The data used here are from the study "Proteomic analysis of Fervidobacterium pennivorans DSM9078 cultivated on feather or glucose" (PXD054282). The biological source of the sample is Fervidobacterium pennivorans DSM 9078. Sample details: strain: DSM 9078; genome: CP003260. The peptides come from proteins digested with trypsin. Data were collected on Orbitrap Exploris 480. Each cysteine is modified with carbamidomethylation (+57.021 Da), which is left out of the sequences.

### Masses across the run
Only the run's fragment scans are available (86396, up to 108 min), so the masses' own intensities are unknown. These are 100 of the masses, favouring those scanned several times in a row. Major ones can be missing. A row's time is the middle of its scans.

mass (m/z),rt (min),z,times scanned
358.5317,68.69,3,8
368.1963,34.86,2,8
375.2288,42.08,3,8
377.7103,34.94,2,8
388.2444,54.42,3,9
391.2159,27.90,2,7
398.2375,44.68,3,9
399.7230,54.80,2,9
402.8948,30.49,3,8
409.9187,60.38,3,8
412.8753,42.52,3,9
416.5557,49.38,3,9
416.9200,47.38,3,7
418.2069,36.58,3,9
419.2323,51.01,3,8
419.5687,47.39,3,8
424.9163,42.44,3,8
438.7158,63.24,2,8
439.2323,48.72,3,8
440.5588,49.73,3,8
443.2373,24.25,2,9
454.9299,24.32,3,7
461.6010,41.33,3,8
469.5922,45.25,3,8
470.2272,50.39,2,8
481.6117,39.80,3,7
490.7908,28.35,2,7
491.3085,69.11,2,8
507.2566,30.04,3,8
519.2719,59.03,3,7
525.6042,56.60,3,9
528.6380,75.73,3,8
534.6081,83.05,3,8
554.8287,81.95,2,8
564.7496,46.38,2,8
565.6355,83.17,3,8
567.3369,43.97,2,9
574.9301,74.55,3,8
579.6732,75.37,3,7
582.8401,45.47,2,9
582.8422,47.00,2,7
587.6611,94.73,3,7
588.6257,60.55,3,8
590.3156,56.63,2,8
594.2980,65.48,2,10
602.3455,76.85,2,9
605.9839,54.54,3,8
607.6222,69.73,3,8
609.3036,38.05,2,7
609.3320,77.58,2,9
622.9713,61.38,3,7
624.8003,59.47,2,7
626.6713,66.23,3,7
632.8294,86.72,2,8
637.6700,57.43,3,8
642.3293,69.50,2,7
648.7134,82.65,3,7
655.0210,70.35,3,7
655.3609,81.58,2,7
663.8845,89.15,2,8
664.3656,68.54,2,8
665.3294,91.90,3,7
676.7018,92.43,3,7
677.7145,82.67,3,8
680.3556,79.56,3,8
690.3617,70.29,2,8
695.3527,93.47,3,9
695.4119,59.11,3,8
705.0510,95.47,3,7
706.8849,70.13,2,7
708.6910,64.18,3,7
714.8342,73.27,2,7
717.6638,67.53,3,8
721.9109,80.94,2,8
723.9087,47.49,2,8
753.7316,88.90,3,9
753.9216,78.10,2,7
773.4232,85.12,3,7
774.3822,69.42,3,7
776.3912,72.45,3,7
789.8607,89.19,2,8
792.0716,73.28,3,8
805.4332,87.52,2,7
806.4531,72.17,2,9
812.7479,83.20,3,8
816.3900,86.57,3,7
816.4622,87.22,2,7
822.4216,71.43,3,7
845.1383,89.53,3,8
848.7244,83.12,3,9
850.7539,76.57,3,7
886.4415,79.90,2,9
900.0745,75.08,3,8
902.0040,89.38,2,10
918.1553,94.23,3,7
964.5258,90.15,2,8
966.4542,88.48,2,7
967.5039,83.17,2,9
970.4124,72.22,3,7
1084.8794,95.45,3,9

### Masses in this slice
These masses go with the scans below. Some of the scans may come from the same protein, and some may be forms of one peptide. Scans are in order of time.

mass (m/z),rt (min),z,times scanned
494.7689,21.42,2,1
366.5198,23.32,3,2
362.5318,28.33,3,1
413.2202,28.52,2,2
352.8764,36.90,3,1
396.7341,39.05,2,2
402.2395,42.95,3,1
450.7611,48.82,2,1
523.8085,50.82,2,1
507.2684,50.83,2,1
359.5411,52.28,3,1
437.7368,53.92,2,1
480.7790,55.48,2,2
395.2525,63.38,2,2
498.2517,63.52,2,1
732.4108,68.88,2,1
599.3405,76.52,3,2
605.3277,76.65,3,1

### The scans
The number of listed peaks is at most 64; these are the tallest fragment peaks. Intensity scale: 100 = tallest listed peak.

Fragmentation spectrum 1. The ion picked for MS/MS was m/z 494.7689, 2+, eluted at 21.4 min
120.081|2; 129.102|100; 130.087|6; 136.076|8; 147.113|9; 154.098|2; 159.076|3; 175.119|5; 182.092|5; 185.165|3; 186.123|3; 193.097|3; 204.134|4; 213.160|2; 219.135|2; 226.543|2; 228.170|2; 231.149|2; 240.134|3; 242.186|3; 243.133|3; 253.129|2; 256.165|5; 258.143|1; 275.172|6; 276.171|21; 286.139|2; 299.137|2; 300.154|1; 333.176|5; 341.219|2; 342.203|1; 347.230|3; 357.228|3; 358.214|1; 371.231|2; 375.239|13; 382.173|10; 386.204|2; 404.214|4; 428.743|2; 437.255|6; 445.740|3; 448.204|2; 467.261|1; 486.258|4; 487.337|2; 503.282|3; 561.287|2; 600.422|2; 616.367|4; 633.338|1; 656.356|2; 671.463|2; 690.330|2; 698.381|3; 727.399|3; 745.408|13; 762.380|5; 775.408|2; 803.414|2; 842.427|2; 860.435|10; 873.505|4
Sequence: KGLEIDGEK [90%]
Peaks accounted for: y1 (147.113), y3 (333.176), y4 (448.204), y5 (561.287), y6 (690.330), y7 (803.414), y8 (860.435), b2 (186.123), b6 (656.356), b8 (842.427), y1-H2O (129.102), y1-NH3 (130.087), y2-H2O (258.143), parent-NH3^2+ (486.258)

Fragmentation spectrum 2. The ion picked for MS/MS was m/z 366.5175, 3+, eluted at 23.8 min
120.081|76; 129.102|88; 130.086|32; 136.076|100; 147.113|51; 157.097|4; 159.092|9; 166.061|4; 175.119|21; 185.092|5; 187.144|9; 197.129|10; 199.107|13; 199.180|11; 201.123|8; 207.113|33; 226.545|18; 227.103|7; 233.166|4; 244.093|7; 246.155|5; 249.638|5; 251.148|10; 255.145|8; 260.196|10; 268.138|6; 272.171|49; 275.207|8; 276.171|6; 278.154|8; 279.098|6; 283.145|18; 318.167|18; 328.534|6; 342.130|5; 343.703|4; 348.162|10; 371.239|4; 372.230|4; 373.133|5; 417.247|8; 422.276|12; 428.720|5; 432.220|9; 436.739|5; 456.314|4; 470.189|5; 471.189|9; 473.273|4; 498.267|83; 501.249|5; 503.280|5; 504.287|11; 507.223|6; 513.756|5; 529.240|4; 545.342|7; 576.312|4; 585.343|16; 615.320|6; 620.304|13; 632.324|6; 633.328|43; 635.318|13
Sequence: AYDLHPEPR [99%]
Peaks accounted for: y1 (175.119), y2 (272.171), y4 (498.267), y4^2+ (249.638), y5 (635.318), y5^2+ (318.167), y7^2+ (432.220), y8^2+ (513.756), y2-NH3 (255.145), a2 (207.113), internal YDLH (529.240), imm Y (136.076)

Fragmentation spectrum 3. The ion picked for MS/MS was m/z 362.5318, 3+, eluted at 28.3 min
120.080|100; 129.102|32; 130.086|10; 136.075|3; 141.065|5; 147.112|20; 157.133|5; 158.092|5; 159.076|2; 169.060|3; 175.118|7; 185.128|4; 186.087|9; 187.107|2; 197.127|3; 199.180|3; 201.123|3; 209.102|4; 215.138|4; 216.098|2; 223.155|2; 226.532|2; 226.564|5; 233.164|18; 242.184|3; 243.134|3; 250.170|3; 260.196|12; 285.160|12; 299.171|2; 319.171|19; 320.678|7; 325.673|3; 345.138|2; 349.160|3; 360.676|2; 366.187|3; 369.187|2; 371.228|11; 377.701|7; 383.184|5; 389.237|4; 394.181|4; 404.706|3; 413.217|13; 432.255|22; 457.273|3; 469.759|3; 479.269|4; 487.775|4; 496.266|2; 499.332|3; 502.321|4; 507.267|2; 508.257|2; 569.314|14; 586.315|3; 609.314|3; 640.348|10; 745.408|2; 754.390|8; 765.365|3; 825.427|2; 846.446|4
Sequence: FLANAHIGSR [99%]
Peaks accounted for: y1 (175.118), y3 (319.171), y4 (432.255), y5 (569.314), y5^2+ (285.160), y6 (640.348), y6^2+ (320.678), y7 (754.390), y7^2+ (377.701), y8 (825.427), y8^2+ (413.217), y9^2+ (469.759), y1-NH3 (158.092), y7-NH3^2+ (369.187), y8-NH3^2+ (404.706), a2 (233.164), internal LA-CO (157.133), internal LA (185.128), internal AN (186.087), internal AH (209.102), internal LAN (299.171), internal ANAH (394.181), imm F (120.080)

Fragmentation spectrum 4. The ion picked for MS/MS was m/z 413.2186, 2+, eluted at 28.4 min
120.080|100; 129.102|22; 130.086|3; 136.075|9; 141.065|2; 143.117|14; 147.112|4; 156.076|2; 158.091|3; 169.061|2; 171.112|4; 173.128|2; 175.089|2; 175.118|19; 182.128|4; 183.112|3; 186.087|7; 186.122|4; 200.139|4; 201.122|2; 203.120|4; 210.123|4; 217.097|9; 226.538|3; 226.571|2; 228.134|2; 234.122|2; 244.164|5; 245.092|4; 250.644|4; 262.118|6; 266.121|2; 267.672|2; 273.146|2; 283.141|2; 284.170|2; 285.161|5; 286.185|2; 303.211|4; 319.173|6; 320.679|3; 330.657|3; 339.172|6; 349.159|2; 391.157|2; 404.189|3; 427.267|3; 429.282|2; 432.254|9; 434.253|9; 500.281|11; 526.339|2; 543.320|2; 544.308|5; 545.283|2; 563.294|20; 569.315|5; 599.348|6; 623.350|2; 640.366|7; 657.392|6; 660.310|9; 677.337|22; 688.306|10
Relative to scan 3, this peptide measures about 260.15 Da lighter. Shared peaks include scan 3's y1, y3, y4, y5, y5^2+ and y6^2+.
Sequence: ANAHIGSR [75%]
Peaks accounted for: y1 (175.118), y3 (319.173), y4 (432.254), y5 (569.315), y5^2+ (285.161), y6^2+ (320.679), b2 (186.087), b2-NH3 (169.061), a2 (158.091)

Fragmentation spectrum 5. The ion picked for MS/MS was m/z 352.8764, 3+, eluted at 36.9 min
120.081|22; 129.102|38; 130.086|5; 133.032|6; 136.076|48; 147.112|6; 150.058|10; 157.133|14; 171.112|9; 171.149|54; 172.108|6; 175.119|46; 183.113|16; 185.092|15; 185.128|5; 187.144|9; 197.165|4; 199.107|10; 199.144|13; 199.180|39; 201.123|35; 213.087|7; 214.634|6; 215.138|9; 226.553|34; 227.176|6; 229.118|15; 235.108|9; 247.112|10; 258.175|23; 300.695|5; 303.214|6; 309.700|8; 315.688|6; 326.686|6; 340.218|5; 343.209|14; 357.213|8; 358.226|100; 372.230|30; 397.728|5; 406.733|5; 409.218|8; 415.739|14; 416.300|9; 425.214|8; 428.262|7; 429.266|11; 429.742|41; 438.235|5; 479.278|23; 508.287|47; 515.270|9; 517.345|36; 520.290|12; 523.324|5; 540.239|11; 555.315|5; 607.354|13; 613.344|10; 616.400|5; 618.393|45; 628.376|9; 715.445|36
Sequence: VVDIDLARR [99%]
Peaks accounted for: y1 (175.119), y4^2+ (258.175), y5^2+ (315.688), y6^2+ (372.230), y7^2+ (429.742), y8^2+ (479.278), b2 (199.144), y5-NH3 (613.344), a2 (171.149)

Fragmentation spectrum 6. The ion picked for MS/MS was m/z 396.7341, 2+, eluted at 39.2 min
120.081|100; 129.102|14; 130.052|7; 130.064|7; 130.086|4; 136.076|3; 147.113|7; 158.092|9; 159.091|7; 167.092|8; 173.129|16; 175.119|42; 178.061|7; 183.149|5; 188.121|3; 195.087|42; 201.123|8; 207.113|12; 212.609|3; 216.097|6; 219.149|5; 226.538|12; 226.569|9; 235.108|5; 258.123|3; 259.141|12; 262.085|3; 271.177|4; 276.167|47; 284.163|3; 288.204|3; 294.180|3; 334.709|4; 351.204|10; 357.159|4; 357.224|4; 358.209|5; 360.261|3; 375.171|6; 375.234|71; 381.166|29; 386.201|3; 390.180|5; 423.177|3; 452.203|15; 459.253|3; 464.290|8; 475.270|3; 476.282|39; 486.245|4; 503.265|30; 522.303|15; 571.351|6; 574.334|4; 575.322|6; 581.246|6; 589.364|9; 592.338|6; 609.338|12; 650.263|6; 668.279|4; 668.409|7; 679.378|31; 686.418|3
Sequence: LSQLGFK [99%]
Peaks accounted for: y1 (147.113), y2 (294.180), y3 (351.204), y4 (464.290), y5 (592.338), y6 (679.378), b2 (201.123), y1-H2O (129.102), y1-NH3 (130.086), y5-NH3 (575.322), a2 (173.129), internal SQLG (386.201), imm F (120.081)
Probably mixed in: GHWAESFVTR, charge 3, m/z 397.20; its peaks: y1 (175.119), b2 (195.087), y2 (276.167), y3 (375.234), b3 (381.166), b4 (452.203), y4 (522.303), b5 (581.246), y5 (609.338), b6 (668.279)

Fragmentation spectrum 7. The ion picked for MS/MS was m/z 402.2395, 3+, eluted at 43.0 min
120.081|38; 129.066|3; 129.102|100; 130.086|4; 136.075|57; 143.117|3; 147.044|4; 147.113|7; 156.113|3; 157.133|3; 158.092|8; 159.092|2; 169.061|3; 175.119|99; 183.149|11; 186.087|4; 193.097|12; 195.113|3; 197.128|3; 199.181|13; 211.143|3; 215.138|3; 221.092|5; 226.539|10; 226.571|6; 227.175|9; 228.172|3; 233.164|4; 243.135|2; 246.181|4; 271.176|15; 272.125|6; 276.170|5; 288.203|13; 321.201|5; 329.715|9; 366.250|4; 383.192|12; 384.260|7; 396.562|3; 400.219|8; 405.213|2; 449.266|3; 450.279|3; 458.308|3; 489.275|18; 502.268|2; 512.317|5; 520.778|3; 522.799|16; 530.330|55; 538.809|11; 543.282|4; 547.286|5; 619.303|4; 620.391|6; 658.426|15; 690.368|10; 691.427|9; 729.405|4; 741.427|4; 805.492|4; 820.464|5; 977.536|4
Sequence: KVGDFKELLR [99%]
Peaks accounted for: y1 (175.119), y2 (288.203), y4 (530.330), y5 (658.426), y5^2+ (329.715), y6 (805.492), y8 (977.536), y8^2+ (489.275), y9^2+ (538.809), b2 (228.172), b4 (400.219), b5 (547.286), y1-NH3 (158.092), y2-NH3 (271.176), y3-NH3 (384.260), y4-H2O (512.317), y5-NH3^2+ (321.201), b2-NH3 (211.143), b4-NH3 (383.192), parent-NH3^3+ (396.562), internal LL-CO (199.181), internal EL-CO (215.138), internal LL (227.175), internal EL (243.135), internal VGD (272.125), internal FK (276.170), internal FKE (405.213), imm F (120.081)

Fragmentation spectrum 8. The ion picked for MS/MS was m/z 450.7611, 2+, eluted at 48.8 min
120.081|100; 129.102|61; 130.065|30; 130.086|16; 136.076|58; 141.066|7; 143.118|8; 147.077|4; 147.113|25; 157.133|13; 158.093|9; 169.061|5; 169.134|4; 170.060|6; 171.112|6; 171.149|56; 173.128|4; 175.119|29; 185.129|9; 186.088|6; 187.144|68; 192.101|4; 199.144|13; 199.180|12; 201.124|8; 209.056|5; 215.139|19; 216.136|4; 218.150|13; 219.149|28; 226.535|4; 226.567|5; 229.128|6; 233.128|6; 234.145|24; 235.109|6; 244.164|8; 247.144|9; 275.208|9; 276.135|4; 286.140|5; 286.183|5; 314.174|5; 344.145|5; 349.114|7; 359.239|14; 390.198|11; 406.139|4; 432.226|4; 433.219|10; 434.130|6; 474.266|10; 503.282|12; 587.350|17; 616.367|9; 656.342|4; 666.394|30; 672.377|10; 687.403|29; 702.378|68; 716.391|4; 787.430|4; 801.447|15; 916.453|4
Sequence: VVDIDLAR [99%]
Peaks accounted for: y1 (175.119), y3 (359.239), y4 (474.266), y5 (587.350), y6 (702.378), y7 (801.447), b2 (199.144), b3 (314.174), y1-NH3 (158.093), y2-NH3 (229.128), a2 (171.149), internal DID (344.145)

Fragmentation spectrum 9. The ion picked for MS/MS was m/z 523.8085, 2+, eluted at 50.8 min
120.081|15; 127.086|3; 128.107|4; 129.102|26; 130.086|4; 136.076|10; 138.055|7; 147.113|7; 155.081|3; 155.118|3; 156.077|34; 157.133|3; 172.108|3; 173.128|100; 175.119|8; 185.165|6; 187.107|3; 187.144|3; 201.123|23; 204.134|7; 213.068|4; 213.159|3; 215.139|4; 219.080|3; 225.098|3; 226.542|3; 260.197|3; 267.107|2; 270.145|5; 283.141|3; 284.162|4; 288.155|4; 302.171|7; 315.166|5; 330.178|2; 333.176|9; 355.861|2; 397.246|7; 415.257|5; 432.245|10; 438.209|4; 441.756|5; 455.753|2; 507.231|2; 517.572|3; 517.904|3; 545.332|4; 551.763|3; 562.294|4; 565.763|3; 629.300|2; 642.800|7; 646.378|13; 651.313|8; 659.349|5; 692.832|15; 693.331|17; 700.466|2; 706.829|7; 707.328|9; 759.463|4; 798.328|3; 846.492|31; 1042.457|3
Sequence: TVSITIVEGK [99%]
Peaks accounted for: y1 (147.113), y2 (204.134), y3 (333.176), y4 (432.245), y5 (545.332), y6 (646.378), y7 (759.463), y8 (846.492), b2 (201.123), b3 (288.155), y1-H2O (129.102), y1-NH3 (130.086), y2-NH3 (187.107), y3-H2O (315.166), b3-H2O (270.145), a2 (173.128), internal IV-CO (185.165), internal IT-CO (187.144), internal IV (213.159), internal IT (215.139), internal SIT-H2O (284.162), internal SIT (302.171), internal SITI (415.257)

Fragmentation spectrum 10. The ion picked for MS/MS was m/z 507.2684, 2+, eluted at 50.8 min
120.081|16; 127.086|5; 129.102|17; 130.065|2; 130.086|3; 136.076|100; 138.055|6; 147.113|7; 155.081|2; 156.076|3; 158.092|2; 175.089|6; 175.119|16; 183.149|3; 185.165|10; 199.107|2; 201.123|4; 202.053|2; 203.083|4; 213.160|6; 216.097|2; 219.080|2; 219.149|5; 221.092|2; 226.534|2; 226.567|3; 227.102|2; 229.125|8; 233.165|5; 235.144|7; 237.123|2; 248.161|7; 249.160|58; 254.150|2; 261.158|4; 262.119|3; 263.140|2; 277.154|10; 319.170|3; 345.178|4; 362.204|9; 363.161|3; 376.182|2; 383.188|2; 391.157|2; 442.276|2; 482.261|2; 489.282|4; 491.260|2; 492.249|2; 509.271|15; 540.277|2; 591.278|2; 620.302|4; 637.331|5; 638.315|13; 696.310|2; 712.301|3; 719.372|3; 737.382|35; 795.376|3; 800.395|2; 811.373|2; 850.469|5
Sequence: YIVEFNTK [99%]
Peaks accounted for: y1 (147.113), y2 (248.161), y3 (362.204), y4 (509.271), y5 (638.315), y6 (737.382), y7 (850.469), b2 (277.154), y1-H2O (129.102), y1-NH3 (130.086), y3-NH3 (345.178), y4-H2O (491.260), y4-NH3 (492.249), y5-H2O (620.302), y6-H2O (719.372), a2 (249.160), internal IV-CO (185.165), internal IV (213.160), internal NT (216.097), internal FN (262.119), imm F (120.081), imm Y (136.076)

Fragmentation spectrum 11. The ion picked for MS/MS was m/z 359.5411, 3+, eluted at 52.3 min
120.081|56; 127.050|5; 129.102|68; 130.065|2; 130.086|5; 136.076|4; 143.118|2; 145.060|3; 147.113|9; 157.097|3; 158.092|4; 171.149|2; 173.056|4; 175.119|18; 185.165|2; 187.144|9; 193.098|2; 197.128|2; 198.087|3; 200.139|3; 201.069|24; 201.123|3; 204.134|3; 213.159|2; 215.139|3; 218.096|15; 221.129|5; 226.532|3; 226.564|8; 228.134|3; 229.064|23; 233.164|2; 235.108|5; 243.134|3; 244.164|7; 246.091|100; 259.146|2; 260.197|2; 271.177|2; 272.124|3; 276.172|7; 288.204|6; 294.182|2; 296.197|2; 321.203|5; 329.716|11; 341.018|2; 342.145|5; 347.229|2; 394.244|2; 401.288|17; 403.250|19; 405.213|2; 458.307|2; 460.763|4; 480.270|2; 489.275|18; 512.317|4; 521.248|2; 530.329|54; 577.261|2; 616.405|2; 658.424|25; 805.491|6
Compared with scan 7, the neutral mass is about 128.10 Da lighter. Shared peaks include that scan's y1, y2, y4, y5, y5^2+, y6 and y8^2+. Shifted by that mass: scan 7's b4 to 272.124 (b3 here).
Sequence: VGDFKELLR [99%]
Peaks accounted for: y1 (175.119), y2 (288.204), y3 (401.288), y4 (530.329), y5 (658.424), y5^2+ (329.716), y6 (805.491), y6^2+ (403.250), y7^2+ (460.763), y8^2+ (489.275), b2 (157.097), b3 (272.124), y1-NH3 (158.092), y2-NH3 (271.177), y4-H2O (512.317), y5-NH3^2+ (321.203), y6-H2O^2+ (394.244), y8-H2O^2+ (480.270), a2 (129.102), internal GD-CO (145.060), internal GD (173.056), internal EL-CO (215.139), internal EL (243.134), internal FK (276.172), internal FKE (405.213), imm F (120.081)

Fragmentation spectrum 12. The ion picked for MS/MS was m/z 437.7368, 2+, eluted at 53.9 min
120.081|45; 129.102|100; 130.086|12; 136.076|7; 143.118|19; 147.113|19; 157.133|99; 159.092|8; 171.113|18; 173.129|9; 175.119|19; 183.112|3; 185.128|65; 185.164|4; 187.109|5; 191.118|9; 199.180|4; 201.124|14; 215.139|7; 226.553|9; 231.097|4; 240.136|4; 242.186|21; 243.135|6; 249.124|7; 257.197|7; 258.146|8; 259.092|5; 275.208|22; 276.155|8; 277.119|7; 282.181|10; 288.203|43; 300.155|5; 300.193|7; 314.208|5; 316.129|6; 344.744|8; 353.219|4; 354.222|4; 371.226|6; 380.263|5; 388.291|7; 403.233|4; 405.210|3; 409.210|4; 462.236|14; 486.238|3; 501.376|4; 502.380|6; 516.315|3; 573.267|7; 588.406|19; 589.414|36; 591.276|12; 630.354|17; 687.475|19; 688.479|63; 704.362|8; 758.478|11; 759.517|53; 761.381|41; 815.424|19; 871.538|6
Sequence: LGIEWEK [99%]
Peaks accounted for: y1 (147.113), y2 (276.155), y3 (462.236), y4 (591.276), y5 (704.362), y6 (761.381), b2 (171.113), y1-H2O (129.102), y1-NH3 (130.086), y2-H2O (258.146), y4-H2O (573.267), a2 (143.118), imm W (159.092)
Probably mixed in: ALEELKNIDIR, charge 3, m/z 438.59; its peaks: y1 (175.119), b2 (185.128), y2 (288.203), y3 (403.233), y4 (516.315), y5 (630.354), y7 (871.538)

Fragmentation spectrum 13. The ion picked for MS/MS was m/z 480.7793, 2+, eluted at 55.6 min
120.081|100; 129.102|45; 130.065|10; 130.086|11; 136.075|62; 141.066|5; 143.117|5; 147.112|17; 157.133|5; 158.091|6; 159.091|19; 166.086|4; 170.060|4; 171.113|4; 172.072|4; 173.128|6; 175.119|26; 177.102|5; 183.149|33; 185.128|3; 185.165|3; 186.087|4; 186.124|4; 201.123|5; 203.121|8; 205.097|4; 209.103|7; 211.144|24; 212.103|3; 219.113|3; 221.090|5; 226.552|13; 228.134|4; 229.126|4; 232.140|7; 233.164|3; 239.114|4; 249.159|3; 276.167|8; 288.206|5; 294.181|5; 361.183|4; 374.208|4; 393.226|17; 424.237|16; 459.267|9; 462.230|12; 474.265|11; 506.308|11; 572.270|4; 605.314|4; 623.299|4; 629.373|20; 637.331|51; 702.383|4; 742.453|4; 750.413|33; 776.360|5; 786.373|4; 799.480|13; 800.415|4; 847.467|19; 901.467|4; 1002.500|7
Sequence: IPLYLEGR [99%]
Peaks accounted for: y1 (175.119), y2 (232.140), y3 (361.183), y4 (474.265), y5 (637.331), y6 (750.413), y7 (847.467), y7^2+ (424.237), b2 (211.144), y1-NH3 (158.091), y4-NH3^2+ (229.126), a2 (183.149), internal PLY (374.208), imm Y (136.075)
Probably mixed in: MVAHTTYMIFAR, charge 3, m/z 480.91; its peaks: y3 (393.226), y4 (506.308), y6 (800.415), y8 (1002.500)

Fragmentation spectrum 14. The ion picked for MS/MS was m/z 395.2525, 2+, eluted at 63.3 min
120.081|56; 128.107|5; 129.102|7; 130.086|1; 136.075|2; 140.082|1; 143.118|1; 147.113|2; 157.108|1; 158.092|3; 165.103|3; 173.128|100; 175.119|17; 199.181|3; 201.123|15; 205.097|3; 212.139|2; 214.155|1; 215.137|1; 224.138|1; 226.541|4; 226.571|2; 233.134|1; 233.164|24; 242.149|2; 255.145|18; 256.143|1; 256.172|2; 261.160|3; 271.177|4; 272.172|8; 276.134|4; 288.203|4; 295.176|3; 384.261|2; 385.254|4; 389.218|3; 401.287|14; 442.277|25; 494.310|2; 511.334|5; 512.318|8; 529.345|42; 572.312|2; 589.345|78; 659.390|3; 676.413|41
Sequence: FIGALLR [85%]; or IFGALLR [10%]
These differ by one swap of neighbours.
Peaks accounted for, assuming the first: y1 (175.119), y2 (288.203), y3 (401.287), y5 (529.345), b2 (261.160), b4 (389.218), y1-H2O (157.108), y1-NH3 (158.092), y2-NH3 (271.177), y3-NH3 (384.261), y5-NH3 (512.318), a2 (233.164), internal IGA (242.149), imm F (120.081)

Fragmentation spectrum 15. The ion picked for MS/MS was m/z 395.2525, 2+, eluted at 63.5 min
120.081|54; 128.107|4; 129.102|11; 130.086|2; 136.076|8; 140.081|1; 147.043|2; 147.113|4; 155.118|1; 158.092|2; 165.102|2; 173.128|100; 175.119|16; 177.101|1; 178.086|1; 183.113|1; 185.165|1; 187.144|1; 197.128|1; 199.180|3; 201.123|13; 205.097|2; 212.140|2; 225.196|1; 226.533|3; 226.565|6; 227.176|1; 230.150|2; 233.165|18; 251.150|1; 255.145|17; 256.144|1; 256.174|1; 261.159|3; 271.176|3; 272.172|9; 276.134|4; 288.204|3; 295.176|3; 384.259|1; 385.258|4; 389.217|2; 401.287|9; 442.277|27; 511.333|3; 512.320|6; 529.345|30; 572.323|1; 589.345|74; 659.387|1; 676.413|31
The same precursor as scan 14 and at about the same time. The peaks in common include that scan's b2, b4, y1, y2, y3 and y5.
Sequence: FIGALLR [85%]; or IFGALLR [5%]
These differ by one swap of neighbours.
Peaks accounted for, assuming the first: y1 (175.119), y2 (288.204), y3 (401.287), y5 (529.345), b2 (261.159), b4 (389.217), y1-NH3 (158.092), y2-NH3 (271.176), y3-NH3 (384.259), y5-NH3 (512.320), a2 (233.165), imm F (120.081)

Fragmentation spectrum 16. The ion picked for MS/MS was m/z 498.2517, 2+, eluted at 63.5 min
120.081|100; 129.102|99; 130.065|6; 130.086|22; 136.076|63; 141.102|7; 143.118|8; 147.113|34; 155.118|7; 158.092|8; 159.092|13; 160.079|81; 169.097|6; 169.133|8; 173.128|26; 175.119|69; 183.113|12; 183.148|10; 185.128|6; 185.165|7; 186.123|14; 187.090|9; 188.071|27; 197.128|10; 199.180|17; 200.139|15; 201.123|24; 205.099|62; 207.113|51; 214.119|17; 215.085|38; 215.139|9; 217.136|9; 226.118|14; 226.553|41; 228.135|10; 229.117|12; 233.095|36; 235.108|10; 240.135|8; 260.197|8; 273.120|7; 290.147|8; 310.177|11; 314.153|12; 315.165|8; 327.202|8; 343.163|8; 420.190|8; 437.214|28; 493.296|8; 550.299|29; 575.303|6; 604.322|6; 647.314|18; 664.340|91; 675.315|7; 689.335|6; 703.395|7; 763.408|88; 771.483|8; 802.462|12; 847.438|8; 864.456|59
Sequence: MTVNLFDR [99%]
Peaks accounted for: y1 (175.119), y2 (290.147), y3 (437.214), y4 (550.299), y5 (664.340), y6 (763.408), y7 (864.456), b2 (233.095), y1-NH3 (158.092), y2-NH3 (273.120), y3-NH3 (420.190), y5-NH3 (647.314), b2-H2O (215.085), b3-H2O (314.153), b6-NH3 (689.335), a2 (205.099), internal TV-CO (173.128), internal TV-H2O (183.113), internal VN-CO (186.123), internal NL-CO (200.139), internal TV (201.123), internal VN (214.119), internal NL (228.135), internal TVN (315.165), internal VNL (327.202), imm F (120.081)

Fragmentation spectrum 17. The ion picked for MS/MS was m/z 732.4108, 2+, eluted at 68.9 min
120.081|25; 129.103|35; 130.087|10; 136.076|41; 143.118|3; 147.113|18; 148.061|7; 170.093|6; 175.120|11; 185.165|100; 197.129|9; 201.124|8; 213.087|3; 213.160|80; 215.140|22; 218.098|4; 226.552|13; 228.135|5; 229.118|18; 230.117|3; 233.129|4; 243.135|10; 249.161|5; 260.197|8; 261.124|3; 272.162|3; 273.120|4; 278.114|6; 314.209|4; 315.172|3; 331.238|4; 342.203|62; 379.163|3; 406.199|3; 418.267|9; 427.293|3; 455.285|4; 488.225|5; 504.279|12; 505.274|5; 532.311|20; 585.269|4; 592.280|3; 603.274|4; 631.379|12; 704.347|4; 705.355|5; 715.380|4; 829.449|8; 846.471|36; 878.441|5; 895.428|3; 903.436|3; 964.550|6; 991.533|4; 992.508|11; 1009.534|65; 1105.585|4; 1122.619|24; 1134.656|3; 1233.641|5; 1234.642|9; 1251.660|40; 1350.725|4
Sequence: IVEIYNTVNSALK [99%]
Peaks accounted for: y1 (147.113), y2 (260.197), y3 (331.238), y4 (418.267), y5 (532.311), y6 (631.379), y8 (846.471), y9 (1009.534), y9^2+ (505.274), y10 (1122.619), y11 (1251.660), y12 (1350.725), b2 (213.160), b3 (342.203), b4 (455.285), y1-H2O (129.103), y1-NH3 (130.087), y8-NH3 (829.449), y9-NH3 (992.508), y10-NH3 (1105.585), y11-H2O (1233.641), y11-NH3 (1234.642), a2 (185.165), a3 (314.209), a4 (427.293), internal TV (201.124), internal EI-CO (215.140), internal VE (229.118), internal EI (243.135), internal SAL (272.162), internal NSA (273.120), internal YN (278.114), internal YNT (379.163), internal EIY (406.199), imm Y (136.076)

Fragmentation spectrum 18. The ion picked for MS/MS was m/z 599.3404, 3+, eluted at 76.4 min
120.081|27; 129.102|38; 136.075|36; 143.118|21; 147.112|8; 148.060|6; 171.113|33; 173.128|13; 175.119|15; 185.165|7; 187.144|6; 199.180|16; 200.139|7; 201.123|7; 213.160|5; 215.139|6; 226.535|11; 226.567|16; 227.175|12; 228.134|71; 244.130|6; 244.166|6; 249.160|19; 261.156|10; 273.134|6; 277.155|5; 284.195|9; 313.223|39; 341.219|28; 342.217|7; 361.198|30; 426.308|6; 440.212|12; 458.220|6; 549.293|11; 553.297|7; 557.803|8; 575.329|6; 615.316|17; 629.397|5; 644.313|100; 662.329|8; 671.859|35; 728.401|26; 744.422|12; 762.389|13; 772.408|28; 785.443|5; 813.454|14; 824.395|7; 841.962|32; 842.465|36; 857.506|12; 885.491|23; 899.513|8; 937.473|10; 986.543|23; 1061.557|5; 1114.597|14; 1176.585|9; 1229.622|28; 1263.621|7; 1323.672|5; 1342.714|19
Sequence: IGGLILDQTLKPGEWR [99%]
Peaks accounted for: y1 (175.119), y2 (361.198), y5 (644.313), y6 (772.408), y7 (885.491), y8 (986.543), y9 (1114.597), y9^2+ (557.803), y10 (1229.622), y10^2+ (615.316), y11 (1342.714), y11^2+ (671.859), y12^2+ (728.401), y14^2+ (813.454), y15^2+ (841.962), b2 (171.113), b3 (228.134), b4 (341.219), y9-NH3^2+ (549.293), a2 (143.118), a3 (200.139), a4 (313.223), internal TL-CO (187.144), internal LI-CO (199.180), internal TL (215.139), internal LI (227.175), internal GLI (284.195), y15^2+ isotope (842.465)

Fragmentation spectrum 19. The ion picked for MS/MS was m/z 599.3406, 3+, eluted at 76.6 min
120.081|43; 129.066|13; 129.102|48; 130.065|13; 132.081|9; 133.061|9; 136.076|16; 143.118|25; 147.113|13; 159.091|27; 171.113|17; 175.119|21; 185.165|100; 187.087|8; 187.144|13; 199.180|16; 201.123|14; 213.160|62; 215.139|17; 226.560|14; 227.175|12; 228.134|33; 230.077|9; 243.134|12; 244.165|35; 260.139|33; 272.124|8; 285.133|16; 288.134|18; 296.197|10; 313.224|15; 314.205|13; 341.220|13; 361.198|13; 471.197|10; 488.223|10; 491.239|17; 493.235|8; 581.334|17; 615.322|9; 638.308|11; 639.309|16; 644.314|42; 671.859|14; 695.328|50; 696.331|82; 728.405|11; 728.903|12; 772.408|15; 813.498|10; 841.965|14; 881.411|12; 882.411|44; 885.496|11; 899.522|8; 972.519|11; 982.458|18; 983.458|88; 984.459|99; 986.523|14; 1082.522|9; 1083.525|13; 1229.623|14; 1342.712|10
Same precursor as scan 18 and at about the same time. Shared peaks include that scan's y6, y7, y10, y10^2+, y11, y11^2+, y12^2+ and y15^2+.
Sequence: IGGLILDQTLKPGEWR [99%]
Peaks accounted for: y1 (175.119), y2 (361.198), y5 (644.314), y6 (772.408), y7 (885.496), y10 (1229.623), y10^2+ (615.322), y11 (1342.712), y11^2+ (671.859), y12^2+ (728.405), y15^2+ (841.965), b2 (171.113), b3 (228.134), b4 (341.220), a2 (143.118), a4 (313.224), imm W (159.091), y12^2+ isotope (728.903)
Probably mixed in: IVTWGFGAMGR, charge 2, m/z 597.81; its peaks: b2 (213.160), b3 (314.205), y5 (491.239), y6 (638.308), y7 (695.328), y8 (881.411), y9 (982.458)

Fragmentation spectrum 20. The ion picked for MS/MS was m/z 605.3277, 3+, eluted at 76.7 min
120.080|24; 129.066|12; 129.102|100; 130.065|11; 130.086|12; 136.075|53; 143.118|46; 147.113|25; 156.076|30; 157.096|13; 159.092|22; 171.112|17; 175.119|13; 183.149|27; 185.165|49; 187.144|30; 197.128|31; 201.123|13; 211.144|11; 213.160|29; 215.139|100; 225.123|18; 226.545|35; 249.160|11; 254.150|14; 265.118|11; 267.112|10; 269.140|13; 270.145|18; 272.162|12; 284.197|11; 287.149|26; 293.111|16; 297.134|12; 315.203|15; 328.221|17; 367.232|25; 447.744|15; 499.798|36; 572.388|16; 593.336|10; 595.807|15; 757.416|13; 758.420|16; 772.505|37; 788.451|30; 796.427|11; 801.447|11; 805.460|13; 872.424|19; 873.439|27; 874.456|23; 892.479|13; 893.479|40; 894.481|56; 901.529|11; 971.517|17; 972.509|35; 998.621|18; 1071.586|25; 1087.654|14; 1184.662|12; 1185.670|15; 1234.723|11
Sequence: SSIYEFDTVSLGVIKR [90%]
Peaks accounted for: y1 (175.119), y5 (572.388), y7 (772.505), y10 (1087.654), y11 (1234.723), b3-H2O (270.145), imm F (120.080), imm Y (136.075)

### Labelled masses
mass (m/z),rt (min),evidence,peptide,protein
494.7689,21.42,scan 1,KGLEIDGEK,Pseudouridine synthase family protein (H9UAD5)
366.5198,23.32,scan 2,AYDLHPEPR,DUF1576 domain-containing protein (H9UAX6)
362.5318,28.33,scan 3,FLANAHIGSR,Pseudouridine synthase family protein (H9UAD5)
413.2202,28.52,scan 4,ANAHIGSR (uncertain),"Pseudouridine synthase family protein (H9UAD5), if the peptide is right"
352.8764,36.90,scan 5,VVDIDLARR,Glycosyltransferase (H9U9Y7)
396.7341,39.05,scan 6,LSQLGFK,Uncharacterized protein (H9UAP0)
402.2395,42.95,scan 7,KVGDFKELLR,Uncharacterized protein (H9UAP0)
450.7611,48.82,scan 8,VVDIDLAR,Glycosyltransferase (H9U9Y7)
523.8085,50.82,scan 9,TVSITIVEGK,Pseudouridine synthase family protein (H9UAD5)
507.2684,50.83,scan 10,YIVEFNTK,Uncharacterized protein (H9UAP0)
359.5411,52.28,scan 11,VGDFKELLR,Uncharacterized protein (H9UAP0)
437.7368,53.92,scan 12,LGIEWEK,Pseudouridine synthase family protein (H9UAD5)
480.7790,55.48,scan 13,IPLYLEGR,Glycosyltransferase (H9U9Y7)
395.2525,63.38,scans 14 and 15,FIGALLR,DUF1576 domain-containing protein (H9UAX6)
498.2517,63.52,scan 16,MTVNLFDR,Glycosyltransferase (H9U9Y7)
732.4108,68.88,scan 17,IVEIYNTVNSALK,Uncharacterized protein (H9UAP0)
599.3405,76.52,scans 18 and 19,IGGLILDQTLKPGEWR,Pseudouridine synthase family protein (H9UAD5)
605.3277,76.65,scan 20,SSIYEFDTVSLGVIKR,Glycosyltransferase (H9U9Y7)

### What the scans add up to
- Scans 1, 3, 9, 12, 18 and 19: 5 peptides of Pseudouridine synthase family protein (Ferpe_0337, H9UAD5). These scans cover residues 20-29, 164-172, 185-194, 205-211 and 217-232 of its 245 residues. Scan 4 may belong here too.
- Scans 2, 14 and 15: 2 peptides of DUF1576 domain-containing protein (Ferpe_0531, H9UAX6). These scans cover residues 186-201 of its 413 residues.
- Scans 5, 8, 13, 16 and 20: 5 peptides of Glycosyltransferase (Ferpe_0179, H9U9Y7). These scans cover residues 37-45, 67-90 and 115-122 of its 222 residues.
- Scans 6, 7, 10, 11 and 17: 5 peptides of Uncharacterized protein (Ferpe_0443, H9UAP0). These scans cover residues 467-484, 556-562 and 709-721 of its 785 residues.